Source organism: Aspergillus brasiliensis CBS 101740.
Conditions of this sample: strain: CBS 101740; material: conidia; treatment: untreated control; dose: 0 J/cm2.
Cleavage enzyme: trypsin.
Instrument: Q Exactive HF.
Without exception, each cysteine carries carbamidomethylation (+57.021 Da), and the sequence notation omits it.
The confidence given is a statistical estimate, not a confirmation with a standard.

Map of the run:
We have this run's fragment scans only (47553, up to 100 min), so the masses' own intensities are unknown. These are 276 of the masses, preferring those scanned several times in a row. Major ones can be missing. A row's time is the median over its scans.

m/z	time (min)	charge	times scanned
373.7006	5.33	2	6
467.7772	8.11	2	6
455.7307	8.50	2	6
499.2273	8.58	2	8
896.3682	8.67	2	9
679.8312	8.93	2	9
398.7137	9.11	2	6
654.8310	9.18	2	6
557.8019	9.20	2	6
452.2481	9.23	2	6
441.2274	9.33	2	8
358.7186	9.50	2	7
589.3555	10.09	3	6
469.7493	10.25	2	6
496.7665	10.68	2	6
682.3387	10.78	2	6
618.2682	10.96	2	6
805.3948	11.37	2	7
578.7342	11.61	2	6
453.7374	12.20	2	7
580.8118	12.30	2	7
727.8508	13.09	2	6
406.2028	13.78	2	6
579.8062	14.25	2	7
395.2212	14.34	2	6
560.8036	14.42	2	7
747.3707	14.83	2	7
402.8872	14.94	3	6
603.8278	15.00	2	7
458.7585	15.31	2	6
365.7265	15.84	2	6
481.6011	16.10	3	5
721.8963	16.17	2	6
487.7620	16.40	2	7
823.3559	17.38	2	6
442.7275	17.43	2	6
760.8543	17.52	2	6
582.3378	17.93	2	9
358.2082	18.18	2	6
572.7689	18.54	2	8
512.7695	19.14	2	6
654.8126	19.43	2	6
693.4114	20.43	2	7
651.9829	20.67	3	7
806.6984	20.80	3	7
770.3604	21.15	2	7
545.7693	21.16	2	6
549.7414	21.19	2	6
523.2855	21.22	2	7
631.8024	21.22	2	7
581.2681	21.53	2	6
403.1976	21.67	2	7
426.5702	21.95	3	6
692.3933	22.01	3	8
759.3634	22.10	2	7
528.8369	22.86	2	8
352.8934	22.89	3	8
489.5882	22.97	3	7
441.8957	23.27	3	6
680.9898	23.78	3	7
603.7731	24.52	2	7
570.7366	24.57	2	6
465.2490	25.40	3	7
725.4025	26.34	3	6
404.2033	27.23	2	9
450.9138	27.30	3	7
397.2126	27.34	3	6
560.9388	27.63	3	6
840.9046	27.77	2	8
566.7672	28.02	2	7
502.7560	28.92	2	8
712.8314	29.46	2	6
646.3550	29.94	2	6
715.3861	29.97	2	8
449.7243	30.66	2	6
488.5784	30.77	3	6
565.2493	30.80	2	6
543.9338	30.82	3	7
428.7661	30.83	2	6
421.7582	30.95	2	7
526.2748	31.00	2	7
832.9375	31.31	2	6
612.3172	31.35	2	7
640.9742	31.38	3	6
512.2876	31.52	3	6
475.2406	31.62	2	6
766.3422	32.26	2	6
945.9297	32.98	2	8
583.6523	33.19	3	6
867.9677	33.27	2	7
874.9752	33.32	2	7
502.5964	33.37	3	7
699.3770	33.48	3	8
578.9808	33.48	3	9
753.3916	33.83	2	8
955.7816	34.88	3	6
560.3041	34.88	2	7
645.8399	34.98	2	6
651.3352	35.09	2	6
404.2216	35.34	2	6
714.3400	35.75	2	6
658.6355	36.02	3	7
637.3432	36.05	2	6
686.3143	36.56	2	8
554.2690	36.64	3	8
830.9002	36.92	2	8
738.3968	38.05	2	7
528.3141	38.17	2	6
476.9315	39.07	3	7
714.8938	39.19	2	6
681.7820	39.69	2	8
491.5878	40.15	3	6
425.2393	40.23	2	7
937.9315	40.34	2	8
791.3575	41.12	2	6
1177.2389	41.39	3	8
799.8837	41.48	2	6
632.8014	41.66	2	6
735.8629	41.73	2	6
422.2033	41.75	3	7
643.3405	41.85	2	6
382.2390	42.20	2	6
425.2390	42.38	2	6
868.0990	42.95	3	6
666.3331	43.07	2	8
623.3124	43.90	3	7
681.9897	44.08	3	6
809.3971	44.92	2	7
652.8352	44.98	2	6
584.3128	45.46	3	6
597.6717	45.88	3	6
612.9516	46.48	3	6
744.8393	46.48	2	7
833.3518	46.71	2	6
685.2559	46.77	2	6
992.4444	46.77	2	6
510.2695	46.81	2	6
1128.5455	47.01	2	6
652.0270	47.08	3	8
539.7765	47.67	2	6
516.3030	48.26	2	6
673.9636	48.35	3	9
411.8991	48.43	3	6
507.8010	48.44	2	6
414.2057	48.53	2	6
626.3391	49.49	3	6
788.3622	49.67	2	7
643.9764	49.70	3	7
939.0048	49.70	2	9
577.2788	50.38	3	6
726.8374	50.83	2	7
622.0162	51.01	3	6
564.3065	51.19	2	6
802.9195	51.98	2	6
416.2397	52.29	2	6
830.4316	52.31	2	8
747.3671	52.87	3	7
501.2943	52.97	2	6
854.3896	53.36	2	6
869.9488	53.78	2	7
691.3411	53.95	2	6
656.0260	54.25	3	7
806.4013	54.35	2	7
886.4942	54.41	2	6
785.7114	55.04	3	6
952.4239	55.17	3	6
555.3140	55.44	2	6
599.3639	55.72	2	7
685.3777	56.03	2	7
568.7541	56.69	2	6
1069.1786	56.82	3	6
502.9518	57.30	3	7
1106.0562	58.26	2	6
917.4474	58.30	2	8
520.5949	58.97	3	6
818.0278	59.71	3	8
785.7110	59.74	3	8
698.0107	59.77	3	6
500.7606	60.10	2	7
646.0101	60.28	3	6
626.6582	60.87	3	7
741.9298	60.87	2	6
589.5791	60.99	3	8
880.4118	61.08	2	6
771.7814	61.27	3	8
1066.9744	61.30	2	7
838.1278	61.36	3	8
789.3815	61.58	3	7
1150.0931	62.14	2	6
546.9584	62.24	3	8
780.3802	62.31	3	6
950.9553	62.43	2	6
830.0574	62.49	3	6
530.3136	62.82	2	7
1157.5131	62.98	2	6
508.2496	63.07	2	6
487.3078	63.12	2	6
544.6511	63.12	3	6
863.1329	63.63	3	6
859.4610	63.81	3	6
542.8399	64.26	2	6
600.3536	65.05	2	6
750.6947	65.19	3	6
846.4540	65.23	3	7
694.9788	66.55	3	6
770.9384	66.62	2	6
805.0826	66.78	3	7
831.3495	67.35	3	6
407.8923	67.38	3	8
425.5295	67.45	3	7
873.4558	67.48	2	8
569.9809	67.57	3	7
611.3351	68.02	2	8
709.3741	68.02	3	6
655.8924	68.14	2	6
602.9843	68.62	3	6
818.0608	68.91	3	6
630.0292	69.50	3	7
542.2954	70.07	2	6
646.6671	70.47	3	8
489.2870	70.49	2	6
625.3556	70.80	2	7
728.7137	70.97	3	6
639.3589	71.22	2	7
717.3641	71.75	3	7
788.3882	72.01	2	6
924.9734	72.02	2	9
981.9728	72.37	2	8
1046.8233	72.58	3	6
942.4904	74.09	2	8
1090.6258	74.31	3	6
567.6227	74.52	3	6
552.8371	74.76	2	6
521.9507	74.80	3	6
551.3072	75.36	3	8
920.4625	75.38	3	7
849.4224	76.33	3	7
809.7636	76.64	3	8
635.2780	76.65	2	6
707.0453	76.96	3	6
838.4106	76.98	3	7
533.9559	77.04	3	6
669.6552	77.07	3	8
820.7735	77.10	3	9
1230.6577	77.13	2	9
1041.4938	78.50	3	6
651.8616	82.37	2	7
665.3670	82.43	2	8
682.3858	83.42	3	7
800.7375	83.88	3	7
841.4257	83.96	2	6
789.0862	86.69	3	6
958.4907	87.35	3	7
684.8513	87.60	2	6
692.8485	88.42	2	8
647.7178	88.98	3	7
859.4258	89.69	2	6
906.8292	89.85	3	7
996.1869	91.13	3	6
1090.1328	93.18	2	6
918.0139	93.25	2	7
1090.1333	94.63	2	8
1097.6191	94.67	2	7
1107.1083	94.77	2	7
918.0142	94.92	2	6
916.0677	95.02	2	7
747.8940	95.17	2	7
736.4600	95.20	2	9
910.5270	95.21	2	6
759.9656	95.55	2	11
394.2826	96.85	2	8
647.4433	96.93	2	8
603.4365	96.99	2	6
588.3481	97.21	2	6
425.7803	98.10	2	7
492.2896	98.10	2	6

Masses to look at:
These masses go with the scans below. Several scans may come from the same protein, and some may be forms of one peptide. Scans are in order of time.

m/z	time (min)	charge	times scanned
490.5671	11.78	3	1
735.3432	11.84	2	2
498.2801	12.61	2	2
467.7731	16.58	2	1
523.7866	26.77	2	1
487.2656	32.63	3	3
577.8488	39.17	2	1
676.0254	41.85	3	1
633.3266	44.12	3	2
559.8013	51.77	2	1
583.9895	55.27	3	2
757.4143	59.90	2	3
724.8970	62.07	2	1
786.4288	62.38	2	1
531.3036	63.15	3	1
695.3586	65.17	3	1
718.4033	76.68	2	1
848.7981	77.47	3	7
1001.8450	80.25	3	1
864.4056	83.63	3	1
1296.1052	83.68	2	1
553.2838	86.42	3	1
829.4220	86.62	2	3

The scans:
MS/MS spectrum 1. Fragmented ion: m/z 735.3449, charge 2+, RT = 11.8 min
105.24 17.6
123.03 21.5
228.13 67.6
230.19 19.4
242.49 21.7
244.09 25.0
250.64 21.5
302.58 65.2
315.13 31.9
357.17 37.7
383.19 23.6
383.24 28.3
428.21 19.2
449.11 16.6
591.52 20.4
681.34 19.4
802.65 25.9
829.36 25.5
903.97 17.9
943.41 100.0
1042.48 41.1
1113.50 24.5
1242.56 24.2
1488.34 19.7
Peptide candidates:
1. LNEAVNSDEDHVK, confident, 99%
Matched peaks: 228.13: b2 | 244.09: internal NE | 315.13: internal NEA | 357.17: b3 | 383.24: y3 | 428.21: b4 | 829.36: y7 | 943.41: y8 | 1042.48: y9 | 1113.50: y10 | 1242.56: y11

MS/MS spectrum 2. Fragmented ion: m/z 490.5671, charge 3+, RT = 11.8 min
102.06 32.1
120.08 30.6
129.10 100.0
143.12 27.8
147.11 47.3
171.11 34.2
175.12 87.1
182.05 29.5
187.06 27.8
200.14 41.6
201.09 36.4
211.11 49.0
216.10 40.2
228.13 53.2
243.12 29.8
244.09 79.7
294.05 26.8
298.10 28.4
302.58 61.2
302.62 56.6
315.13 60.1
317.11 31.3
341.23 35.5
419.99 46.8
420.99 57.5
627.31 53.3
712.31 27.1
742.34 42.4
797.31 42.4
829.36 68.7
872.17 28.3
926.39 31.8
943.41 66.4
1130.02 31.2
The same neutral mass as scan 1, at another charge and at about the same time. Recurring here: scan 1's b2, y7 and y8.
Peptide candidates:
1. LNEAVNSDEDHVK, confident, 99%
Matched peaks: 102.06: E immonium | 129.10: y1-H2O | 147.11: y1 | 200.14: a2 | 211.11: b2-NH3 | 228.13: b2 | 315.13: internal NEA | 627.31: y5 | 742.34: y6 | 829.36: y7 | 926.39: y8-NH3 | 943.41: y8

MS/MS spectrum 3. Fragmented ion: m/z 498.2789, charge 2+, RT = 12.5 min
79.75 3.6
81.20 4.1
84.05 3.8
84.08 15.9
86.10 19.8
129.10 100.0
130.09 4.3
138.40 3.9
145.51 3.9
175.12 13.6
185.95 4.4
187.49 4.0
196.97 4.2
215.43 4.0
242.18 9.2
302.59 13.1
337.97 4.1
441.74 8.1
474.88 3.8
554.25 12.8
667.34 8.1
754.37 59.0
Peptide candidates:
1. IKSIYTDR, confident, 99%
Matched peaks: 84.08: K-NH3 immonium | 86.10: L/I immonium | 175.12: y1 | 242.18: b2 | 441.74: y7++ | 554.25: y4 | 667.34: y5 | 754.37: y6

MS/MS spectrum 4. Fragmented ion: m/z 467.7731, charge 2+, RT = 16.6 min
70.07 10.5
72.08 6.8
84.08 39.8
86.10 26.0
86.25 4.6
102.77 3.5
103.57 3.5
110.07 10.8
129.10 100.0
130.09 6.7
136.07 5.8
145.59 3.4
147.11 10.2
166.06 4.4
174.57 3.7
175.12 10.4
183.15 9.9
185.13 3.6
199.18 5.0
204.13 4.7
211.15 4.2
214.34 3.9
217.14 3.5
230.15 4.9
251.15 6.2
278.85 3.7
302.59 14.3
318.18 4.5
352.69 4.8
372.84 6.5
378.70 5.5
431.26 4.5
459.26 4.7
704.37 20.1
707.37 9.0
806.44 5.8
Peptide candidates:
1. KVFEIGNK, confident, 99%
Matched peaks: 72.08: V immonium | 84.08: K-NH3 immonium | 86.10: L/I immonium | 129.10: y1-H2O | 130.09: y1-NH3 | 147.11: y1 | 211.15: b2-NH3 | 318.18: y3 | 431.26: y4 | 459.26: prec-NH3++ | 707.37: y6 | 806.44: y7

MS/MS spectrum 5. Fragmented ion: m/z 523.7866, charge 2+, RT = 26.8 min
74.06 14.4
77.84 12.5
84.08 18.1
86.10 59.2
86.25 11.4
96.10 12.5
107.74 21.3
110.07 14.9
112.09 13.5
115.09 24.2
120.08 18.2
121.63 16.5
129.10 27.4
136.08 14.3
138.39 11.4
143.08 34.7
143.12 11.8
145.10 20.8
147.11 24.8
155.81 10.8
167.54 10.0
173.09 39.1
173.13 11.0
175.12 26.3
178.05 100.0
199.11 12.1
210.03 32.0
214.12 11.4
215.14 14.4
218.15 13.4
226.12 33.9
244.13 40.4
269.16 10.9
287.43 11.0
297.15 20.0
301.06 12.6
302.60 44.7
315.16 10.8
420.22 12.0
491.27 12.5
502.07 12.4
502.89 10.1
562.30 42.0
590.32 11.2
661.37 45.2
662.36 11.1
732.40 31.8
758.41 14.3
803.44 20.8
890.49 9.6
Peptide candidates:
1. AATAAVAAAMAK, confident, 99%
Matched peaks: 74.06: T immonium | 84.08: K-NH3 immonium | 115.09: a2 | 129.10: y1-H2O | 143.08: b2 | 147.11: y1 | 214.12: internal AAA | 218.15: y2 | 226.12: b3-H2O | 244.13: b3 | 297.15: b4-H2O | 315.16: b4 | 420.22: y4 | 491.27: y5 | 562.30: y6 | 661.37: y7 | 732.40: y8 | 803.44: y9

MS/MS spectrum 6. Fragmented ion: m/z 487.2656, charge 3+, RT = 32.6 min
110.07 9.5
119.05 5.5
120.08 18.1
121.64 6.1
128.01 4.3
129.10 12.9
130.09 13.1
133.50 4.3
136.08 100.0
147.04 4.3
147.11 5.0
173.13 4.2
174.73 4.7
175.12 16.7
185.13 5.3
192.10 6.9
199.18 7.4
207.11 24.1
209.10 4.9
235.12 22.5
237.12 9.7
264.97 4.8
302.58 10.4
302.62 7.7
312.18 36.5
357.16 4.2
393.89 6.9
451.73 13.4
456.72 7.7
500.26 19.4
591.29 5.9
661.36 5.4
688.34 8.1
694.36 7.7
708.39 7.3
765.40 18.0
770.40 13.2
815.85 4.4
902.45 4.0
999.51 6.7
Peptide candidates:
1. YAILPHAGPLDHR, confident, 99%
Matched peaks: 110.07: H immonium | 136.08: Y immonium | 175.12: y1 | 185.13: internal AI | 207.11: a2 | 209.10: internal HA | 312.18: y2 | 451.73: y8++ | 500.26: y9++ | 694.36: y6 | 765.40: y7 | 999.51: y9

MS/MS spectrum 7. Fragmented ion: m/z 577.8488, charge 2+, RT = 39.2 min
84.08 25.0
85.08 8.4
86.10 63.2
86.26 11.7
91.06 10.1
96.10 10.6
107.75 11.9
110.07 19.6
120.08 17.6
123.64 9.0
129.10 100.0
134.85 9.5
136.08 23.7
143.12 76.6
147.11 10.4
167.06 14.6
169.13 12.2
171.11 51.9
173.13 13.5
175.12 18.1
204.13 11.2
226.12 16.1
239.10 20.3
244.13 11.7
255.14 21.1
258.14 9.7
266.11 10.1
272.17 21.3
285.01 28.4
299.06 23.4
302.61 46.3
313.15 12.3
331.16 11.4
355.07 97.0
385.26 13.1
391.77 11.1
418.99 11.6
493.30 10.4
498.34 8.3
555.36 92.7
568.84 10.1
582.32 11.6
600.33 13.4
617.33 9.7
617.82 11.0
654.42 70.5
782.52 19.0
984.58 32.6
Peptide candidates:
1. GLSDKVGLLPR, confident, 99%
Matched peaks: 84.08: K-NH3 immonium | 86.10: L/I immonium | 143.12: a2 | 171.11: b2 | 175.12: y1 | 244.13: internal DK | 255.14: y2-NH3 | 258.14: b3 | 272.17: y2 | 331.16: internal SDK | 385.26: y3 | 391.77: y7++ | 498.34: y4 | 555.36: y5 | 568.84: prec-H2O++ | 582.32: b6-H2O | 600.33: b6 | 654.42: y6 | 782.52: y7 | 984.58: y9

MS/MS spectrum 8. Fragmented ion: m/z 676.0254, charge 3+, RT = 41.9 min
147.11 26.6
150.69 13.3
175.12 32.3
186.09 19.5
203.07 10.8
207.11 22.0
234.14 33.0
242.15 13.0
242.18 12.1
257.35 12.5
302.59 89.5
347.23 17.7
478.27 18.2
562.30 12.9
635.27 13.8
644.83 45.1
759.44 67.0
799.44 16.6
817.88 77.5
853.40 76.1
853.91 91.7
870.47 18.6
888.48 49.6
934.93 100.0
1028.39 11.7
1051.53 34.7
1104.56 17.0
Peptide candidates:
1. LKQFTATGQYEGQNLLSK, probable, 90%
Matched peaks: 147.11: y1 | 234.14: y2 | 242.18: b2 | 347.23: y3 | 759.44: y7 | 870.47: y8-H2O | 888.48: y8 | 1051.53: y9

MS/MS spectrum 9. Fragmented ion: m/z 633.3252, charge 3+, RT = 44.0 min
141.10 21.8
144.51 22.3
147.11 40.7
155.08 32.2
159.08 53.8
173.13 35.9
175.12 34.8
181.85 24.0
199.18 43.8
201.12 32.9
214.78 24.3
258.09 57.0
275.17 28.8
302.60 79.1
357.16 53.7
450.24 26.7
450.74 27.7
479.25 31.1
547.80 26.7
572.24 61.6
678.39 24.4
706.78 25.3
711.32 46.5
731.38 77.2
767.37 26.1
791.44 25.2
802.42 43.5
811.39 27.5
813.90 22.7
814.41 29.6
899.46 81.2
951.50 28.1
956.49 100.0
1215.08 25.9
Peptide candidates:
1. TGLPCVTNVGPAGSGHFVK, probable, 90%
Matched peaks: 147.11: y1 | 159.08: b2 | 357.16: internal PCV | 450.24: y9++ | 450.74: y9++ 13C | 572.24: internal PCVTN | 731.38: y7 | 802.42: y8 | 813.90: y16++ | 814.41: y16++ 13C | 899.46: y9 | 956.49: y10

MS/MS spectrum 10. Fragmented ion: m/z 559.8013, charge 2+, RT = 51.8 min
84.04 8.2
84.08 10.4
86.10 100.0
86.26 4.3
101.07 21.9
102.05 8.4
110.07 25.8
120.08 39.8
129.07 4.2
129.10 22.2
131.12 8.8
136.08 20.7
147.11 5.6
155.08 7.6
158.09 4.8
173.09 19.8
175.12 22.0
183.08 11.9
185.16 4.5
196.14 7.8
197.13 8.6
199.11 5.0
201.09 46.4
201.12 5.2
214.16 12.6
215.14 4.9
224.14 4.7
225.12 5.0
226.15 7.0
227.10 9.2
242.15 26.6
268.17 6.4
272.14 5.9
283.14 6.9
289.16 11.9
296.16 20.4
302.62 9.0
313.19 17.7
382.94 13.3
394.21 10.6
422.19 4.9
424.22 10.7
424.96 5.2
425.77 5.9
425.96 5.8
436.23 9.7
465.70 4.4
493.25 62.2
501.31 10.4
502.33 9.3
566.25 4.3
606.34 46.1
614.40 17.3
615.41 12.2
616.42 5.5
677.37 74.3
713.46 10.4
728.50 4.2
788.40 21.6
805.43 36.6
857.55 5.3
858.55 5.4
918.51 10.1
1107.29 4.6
Peptide candidates:
1. EALQALGFGGR, confident, 99%
Matched peaks: 84.04: E-H2O immonium | 86.10: L/I immonium | 101.07: Q immonium | 102.05: a1 | 120.08: F immonium | 158.09: y1-NH3 | 173.09: a2 | 175.12: y1 | 183.08: b2-H2O | 201.09: b2 | 214.16: internal LQ-CO | 242.15: internal LQ | 272.14: y3-NH3 | 289.16: y3 | 296.16: b3-H2O | 313.19: internal ALQ | 424.22: b4-H2O | 436.23: y4 | 493.25: y5 | 606.34: y6 | 677.37: y7 | 788.40: y8-NH3 | 805.43: y8 | 918.51: y9

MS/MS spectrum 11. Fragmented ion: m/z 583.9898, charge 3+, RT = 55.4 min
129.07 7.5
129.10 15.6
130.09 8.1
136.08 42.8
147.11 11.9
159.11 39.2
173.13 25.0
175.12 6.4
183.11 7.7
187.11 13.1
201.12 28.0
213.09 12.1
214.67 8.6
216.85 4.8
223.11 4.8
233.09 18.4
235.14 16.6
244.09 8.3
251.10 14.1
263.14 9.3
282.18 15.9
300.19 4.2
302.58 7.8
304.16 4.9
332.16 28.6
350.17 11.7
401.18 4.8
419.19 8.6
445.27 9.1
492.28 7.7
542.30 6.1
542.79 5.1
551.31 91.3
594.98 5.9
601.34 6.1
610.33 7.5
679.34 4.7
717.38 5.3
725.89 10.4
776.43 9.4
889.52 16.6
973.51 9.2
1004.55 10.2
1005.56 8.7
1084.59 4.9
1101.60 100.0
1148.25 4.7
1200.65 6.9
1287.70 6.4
Peptide candidates:
1. LSVYSVPDLQRPTFK, confident, 99%
Matched peaks: 129.10: y1-H2O | 130.09: y1-NH3 | 136.08: Y immonium | 147.11: y1 | 159.11: internal SV-CO | 173.13: a2 | 183.11: b2-H2O | 187.11: internal SV | 201.12: b2 | 213.09: internal PD | 223.11: internal YS-CO | 233.09: internal YS-H2O | 235.14: internal VY-CO | 251.10: internal YS | 263.14: internal VY | 282.18: b3-H2O | 300.19: b3 | 332.16: internal SVY-H2O | 350.17: internal SVY | 445.27: y7++ | 492.28: y4 | 542.30: y9-H2O++ | 542.79: y9-NH3++ | 551.31: y9++ | 610.33: internal PDLQR | 717.38: y12-NH3++ | 725.89: y12++ | 776.43: y6 | 889.52: y7 | 1004.55: y8 | 1084.59: y9-NH3 | 1101.60: y9 | 1287.70: y11

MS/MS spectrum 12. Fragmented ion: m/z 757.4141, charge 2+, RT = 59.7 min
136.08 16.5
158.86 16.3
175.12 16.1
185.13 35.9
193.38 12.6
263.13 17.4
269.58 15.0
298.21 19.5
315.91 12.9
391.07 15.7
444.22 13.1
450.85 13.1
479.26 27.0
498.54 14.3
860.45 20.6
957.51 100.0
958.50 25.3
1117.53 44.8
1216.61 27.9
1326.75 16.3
Peptide candidates:
1. IAIVCPPTIYGPGR, probable, 90%
Matched peaks: 136.08: Y immonium | 175.12: y1 | 185.13: b2 | 298.21: b3 | 444.22: internal AIVC | 479.26: y9++ | 957.51: y9 | 1216.61: y11

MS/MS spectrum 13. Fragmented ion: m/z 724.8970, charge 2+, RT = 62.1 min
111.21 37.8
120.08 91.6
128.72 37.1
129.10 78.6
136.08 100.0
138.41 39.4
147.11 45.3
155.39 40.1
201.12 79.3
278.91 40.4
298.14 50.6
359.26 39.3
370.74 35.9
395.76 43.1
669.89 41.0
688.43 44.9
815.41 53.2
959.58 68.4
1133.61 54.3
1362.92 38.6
Peptide candidates:
1. LSDSSGTLTLDLVK, probable, 90%
Matched peaks: 129.10: y1-H2O | 147.11: y1 | 201.12: b2 | 298.14: b3-H2O | 359.26: y3 | 688.43: y6 | 959.58: y9

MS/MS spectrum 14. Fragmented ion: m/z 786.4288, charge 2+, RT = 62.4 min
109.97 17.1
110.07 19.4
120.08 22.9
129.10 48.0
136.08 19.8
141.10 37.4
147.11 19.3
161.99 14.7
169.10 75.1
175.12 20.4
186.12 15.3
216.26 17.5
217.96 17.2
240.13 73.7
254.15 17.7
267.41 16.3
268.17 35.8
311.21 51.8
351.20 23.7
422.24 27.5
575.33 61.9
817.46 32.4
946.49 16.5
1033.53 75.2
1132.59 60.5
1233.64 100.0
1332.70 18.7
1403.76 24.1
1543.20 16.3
Peptide candidates:
1. APAVTVSEIEPGVFR, confident, 99%
Matched peaks: 120.08: F immonium | 141.10: a2 | 169.10: b2 | 175.12: y1 | 240.13: b3 | 254.15: internal PGV | 268.17: internal PAV | 422.24: b5-H2O | 575.33: y5 | 817.46: y7 | 946.49: y8 | 1033.53: y9 | 1132.59: y10 | 1233.64: y11 | 1332.70: y12 | 1403.76: y13

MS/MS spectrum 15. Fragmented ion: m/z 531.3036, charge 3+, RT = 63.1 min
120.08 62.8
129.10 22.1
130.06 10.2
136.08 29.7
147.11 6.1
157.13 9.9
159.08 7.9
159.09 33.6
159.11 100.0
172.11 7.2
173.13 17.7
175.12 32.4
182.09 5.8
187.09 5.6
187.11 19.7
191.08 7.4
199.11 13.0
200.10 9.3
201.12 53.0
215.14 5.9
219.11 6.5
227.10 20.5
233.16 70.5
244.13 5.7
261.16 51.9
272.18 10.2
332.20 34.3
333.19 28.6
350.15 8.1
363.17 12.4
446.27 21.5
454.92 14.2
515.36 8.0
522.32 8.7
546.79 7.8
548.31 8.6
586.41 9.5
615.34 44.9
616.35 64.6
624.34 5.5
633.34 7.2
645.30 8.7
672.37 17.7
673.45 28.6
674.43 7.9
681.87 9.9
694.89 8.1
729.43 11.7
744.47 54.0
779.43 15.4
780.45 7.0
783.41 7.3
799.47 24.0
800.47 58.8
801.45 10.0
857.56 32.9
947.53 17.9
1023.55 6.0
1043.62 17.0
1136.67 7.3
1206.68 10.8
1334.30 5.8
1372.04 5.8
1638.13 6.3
Peptide candidates:
1. SVQAYWLASAVLKR, confident, 99%
Matched peaks: 136.08: Y immonium | 159.09: W immonium | 159.11: a2 | 175.12: y1 | 187.11: b2 | 363.17: internal QAY | 515.36: y4 | 522.32: y9++ | 586.41: y5 | 673.45: y6 | 694.89: y12-NH3++ | 744.47: y7 | 857.56: y8 | 1043.62: y9 | 1206.68: y10

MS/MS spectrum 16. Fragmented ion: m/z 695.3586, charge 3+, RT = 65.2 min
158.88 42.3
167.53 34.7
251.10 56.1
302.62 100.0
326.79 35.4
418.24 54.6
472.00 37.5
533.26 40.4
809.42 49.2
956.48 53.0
Peptide candidates:
1. VSKSDLIGNDVFLYDVGSR, possible, 60%
Matched peaks: 418.24: y4 | 533.26: y5 | 809.42: y7 | 956.48: y8

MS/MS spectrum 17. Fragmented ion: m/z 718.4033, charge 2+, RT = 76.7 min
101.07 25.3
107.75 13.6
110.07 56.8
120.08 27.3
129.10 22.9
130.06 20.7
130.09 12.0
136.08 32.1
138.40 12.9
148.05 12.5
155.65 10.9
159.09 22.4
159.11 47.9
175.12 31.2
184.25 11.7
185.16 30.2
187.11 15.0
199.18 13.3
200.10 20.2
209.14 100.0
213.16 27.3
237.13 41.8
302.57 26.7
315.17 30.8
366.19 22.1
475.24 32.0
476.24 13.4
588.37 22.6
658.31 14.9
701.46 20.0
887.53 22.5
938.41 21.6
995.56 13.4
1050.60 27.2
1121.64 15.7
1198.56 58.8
Relative to scan 15, the neutral mass is about 156.10 Da lighter. The peaks in common include scan 15's b2. Moved by the same mass: scan 15's y7 to 588.37 (y6 here), y8 to 701.46 (y7 here), y9 to 887.53 (y8 here), y10 to 1050.60 (y9 here).
Peptide candidates:
1. SVQAYWLASAVLK, confident, 99%
Matched peaks: 101.07: Q immonium | 129.10: y1-H2O | 130.09: y1-NH3 | 136.08: Y immonium | 159.09: W immonium | 159.11: a2 | 187.11: b2 | 315.17: b3 | 588.37: y6 | 701.46: y7 | 887.53: y8 | 1050.60: y9 | 1121.64: y10

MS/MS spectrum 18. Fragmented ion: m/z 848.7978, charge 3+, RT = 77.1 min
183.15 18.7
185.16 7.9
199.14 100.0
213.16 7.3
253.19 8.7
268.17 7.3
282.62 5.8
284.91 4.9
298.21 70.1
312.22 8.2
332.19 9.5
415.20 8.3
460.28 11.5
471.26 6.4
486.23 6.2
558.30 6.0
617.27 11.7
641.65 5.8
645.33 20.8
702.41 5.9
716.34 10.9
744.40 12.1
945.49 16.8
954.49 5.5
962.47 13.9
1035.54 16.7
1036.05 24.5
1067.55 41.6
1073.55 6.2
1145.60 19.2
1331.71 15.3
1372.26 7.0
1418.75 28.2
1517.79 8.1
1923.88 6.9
Peptide candidates: unknown

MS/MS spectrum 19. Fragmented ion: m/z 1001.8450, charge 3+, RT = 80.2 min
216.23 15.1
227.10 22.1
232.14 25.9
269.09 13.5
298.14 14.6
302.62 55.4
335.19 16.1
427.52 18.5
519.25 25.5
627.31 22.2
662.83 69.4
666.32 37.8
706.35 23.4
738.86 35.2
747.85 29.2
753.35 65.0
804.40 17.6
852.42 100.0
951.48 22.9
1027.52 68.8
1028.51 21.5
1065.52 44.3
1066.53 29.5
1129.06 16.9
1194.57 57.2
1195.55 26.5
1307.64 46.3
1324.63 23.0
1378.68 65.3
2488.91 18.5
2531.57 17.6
Peptide candidates:
1. YVGTLHEINPEASTIALENVVSFGTEGR, confident, 99%
Matched peaks: 227.10: internal PE | 232.14: y2 | 298.14: internal PEA | 519.25: y5 | 627.31: b11++ | 662.83: b12++ | 666.32: y6 | 706.35: b13++ | 747.85: b14-H2O++ | 753.35: y7 | 804.40: b15-H2O++ | 852.42: y8 | 951.48: y9 | 1027.52: b9 | 1065.52: y10 | 1194.57: y11 | 1307.64: y12 | 1324.63: b12 | 1378.68: y13

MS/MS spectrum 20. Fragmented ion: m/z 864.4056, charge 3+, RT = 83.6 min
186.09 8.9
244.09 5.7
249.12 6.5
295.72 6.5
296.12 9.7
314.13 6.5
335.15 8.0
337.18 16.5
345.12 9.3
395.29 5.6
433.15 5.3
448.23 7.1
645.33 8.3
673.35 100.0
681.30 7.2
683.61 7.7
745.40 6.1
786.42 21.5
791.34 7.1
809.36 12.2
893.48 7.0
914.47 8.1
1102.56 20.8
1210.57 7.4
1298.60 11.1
Peptide candidates:
1. CTTFWLPDTFGYSTQIPQICR, probable, 90%
Matched peaks: 249.12: internal TF | 296.12: internal PDT-H2O | 314.13: internal PDT | 335.15: y2 | 337.18: y5++ | 345.12: b3-H2O | 448.23: y3 | 673.35: y5 | 786.42: y6 | 791.34: b6-H2O | 809.36: b6 | 914.47: y7 | 1102.56: y9

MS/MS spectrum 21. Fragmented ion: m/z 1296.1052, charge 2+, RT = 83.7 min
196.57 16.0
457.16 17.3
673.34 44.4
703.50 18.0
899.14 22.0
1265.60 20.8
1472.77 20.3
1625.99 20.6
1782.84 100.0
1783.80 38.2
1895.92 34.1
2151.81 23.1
Peptide candidates:
1. CTTFWLPDTFGYSTQIPQICR, possible, 60%
Matched peaks: 673.34: y5 | 1782.84: y15 | 1895.92: y16

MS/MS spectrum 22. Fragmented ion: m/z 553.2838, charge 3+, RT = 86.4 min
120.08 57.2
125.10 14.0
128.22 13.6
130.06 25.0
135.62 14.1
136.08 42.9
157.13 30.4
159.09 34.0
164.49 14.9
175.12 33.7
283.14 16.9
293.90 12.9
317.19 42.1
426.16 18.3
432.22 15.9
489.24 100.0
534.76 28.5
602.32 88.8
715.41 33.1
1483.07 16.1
Peptide candidates:
1. ALFYDFWIIGDAAR, probable, 90%
Matched peaks: 120.08: F immonium | 136.08: Y immonium | 157.13: a2 | 159.09: W immonium | 175.12: y1 | 317.19: y3 | 426.16: internal FYD | 432.22: y4 | 489.24: y5 | 602.32: y6 | 715.41: y7

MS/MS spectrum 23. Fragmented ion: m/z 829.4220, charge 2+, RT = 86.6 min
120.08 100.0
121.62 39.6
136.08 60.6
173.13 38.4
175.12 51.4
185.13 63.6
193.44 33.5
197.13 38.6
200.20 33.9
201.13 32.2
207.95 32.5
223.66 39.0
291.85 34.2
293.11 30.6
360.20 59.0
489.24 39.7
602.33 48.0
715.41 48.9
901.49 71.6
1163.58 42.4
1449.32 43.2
Same neutral mass as scan 22, in a different charge state and at about the same time. Shared peaks include scan 22's y1, y5, y6 and y7.
Peptide candidates:
1. ALFYDFWIIGDAAR, confident, 99%
Matched peaks: 120.08: F immonium | 136.08: Y immonium | 175.12: y1 | 185.13: b2 | 489.24: y5 | 602.33: y6 | 715.41: y7 | 901.49: y8 | 1163.58: y10

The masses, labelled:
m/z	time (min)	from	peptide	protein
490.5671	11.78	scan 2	LNEAVNSDEDHVK	Alpha-mannosidase (A0A1L9UVH3)
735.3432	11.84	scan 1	LNEAVNSDEDHVK	Alpha-mannosidase (A0A1L9UVH3)
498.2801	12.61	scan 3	IKSIYTDR	Alpha-mannosidase (A0A1L9UVH3)
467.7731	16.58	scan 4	KVFEIGNK	Alpha-mannosidase (A0A1L9UVH3)
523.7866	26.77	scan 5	AATAAVAAAMAK	FFD box profile domain-containing protein (A0A1L9UPZ4)
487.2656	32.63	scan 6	YAILPHAGPLDHR	Alpha-mannosidase (A0A1L9UVH3)
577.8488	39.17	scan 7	GLSDKVGLLPR	Alpha-mannosidase (A0A1L9UVH3)
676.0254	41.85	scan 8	LKQFTATGQYEGQNLLSK	Alpha-mannosidase (A0A1L9UVH3)
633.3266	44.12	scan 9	TGLPCVTNVGPAGSGHFVK	S-methyl-5'-thioadenosine phosphorylase (A0A1L9V204)
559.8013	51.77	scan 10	EALQALGFGGR	Alpha-mannosidase (A0A1L9UVH3)
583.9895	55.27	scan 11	LSVYSVPDLQRPTFK	Alpha-mannosidase (A0A1L9UVH3)
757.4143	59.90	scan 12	IAIVCPPTIYGPGR	NAD(P)-binding domain-containing protein (A0A1L9UAC9)
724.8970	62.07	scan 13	LSDSSGTLTLDLVK	Gelsolin-like domain-containing protein (A0A1L9UKH8)
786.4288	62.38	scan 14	APAVTVSEIEPGVFR	Alpha-mannosidase (A0A1L9UVH3)
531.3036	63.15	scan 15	SVQAYWLASAVLKR	NAD(P)-binding domain-containing protein (A0A1L9UAC9)
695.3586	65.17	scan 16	VSKSDLIGNDVFLYDVGSR (uncertain)	Gelsolin-like domain-containing protein (A0A1L9UKH8), if the peptide is right
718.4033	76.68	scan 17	SVQAYWLASAVLK	NAD(P)-binding domain-containing protein (A0A1L9UAC9)
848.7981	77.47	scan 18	unassigned	-
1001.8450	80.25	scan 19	YVGTLHEINPEASTIALENVVSFGTEGR	FFD box profile domain-containing protein (A0A1L9UPZ4)
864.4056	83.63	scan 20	CTTFWLPDTFGYSTQIPQICR	Alpha-mannosidase (A0A1L9UVH3)
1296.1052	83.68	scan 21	CTTFWLPDTFGYSTQIPQICR (uncertain)	Alpha-mannosidase (A0A1L9UVH3), if the peptide is right
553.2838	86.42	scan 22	ALFYDFWIIGDAAR	Alpha-mannosidase (A0A1L9UVH3)
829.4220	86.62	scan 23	ALFYDFWIIGDAAR	Alpha-mannosidase (A0A1L9UVH3)

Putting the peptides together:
- Scans 1, 2, 3, 4, 6, 7, 8, 10, 11, 14, 20, 22 and 23: 11 peptides of Alpha-mannosidase (ASPBRDRAFT_115517, A0A1L9UVH3). These scans cover residues 25-78, 209-222, 396-416, 512-522, 639-646, 650-660, 714-728 and 947-959 of its 1089 residues. Scan 21 may belong here too.
- Scans 5 and 19: 2 peptides of FFD box profile domain-containing protein (ASPBRDRAFT_194609, A0A1L9UPZ4). These scans cover residues 21-48 and 334-345 of its 560 residues.
- Scans 12, 15 and 17: 3 peptides of NAD(P)-binding domain-containing protein (ASPBRDRAFT_46826, A0A1L9UAC9). These scans cover residues 170-183 and 190-203 of its 342 residues.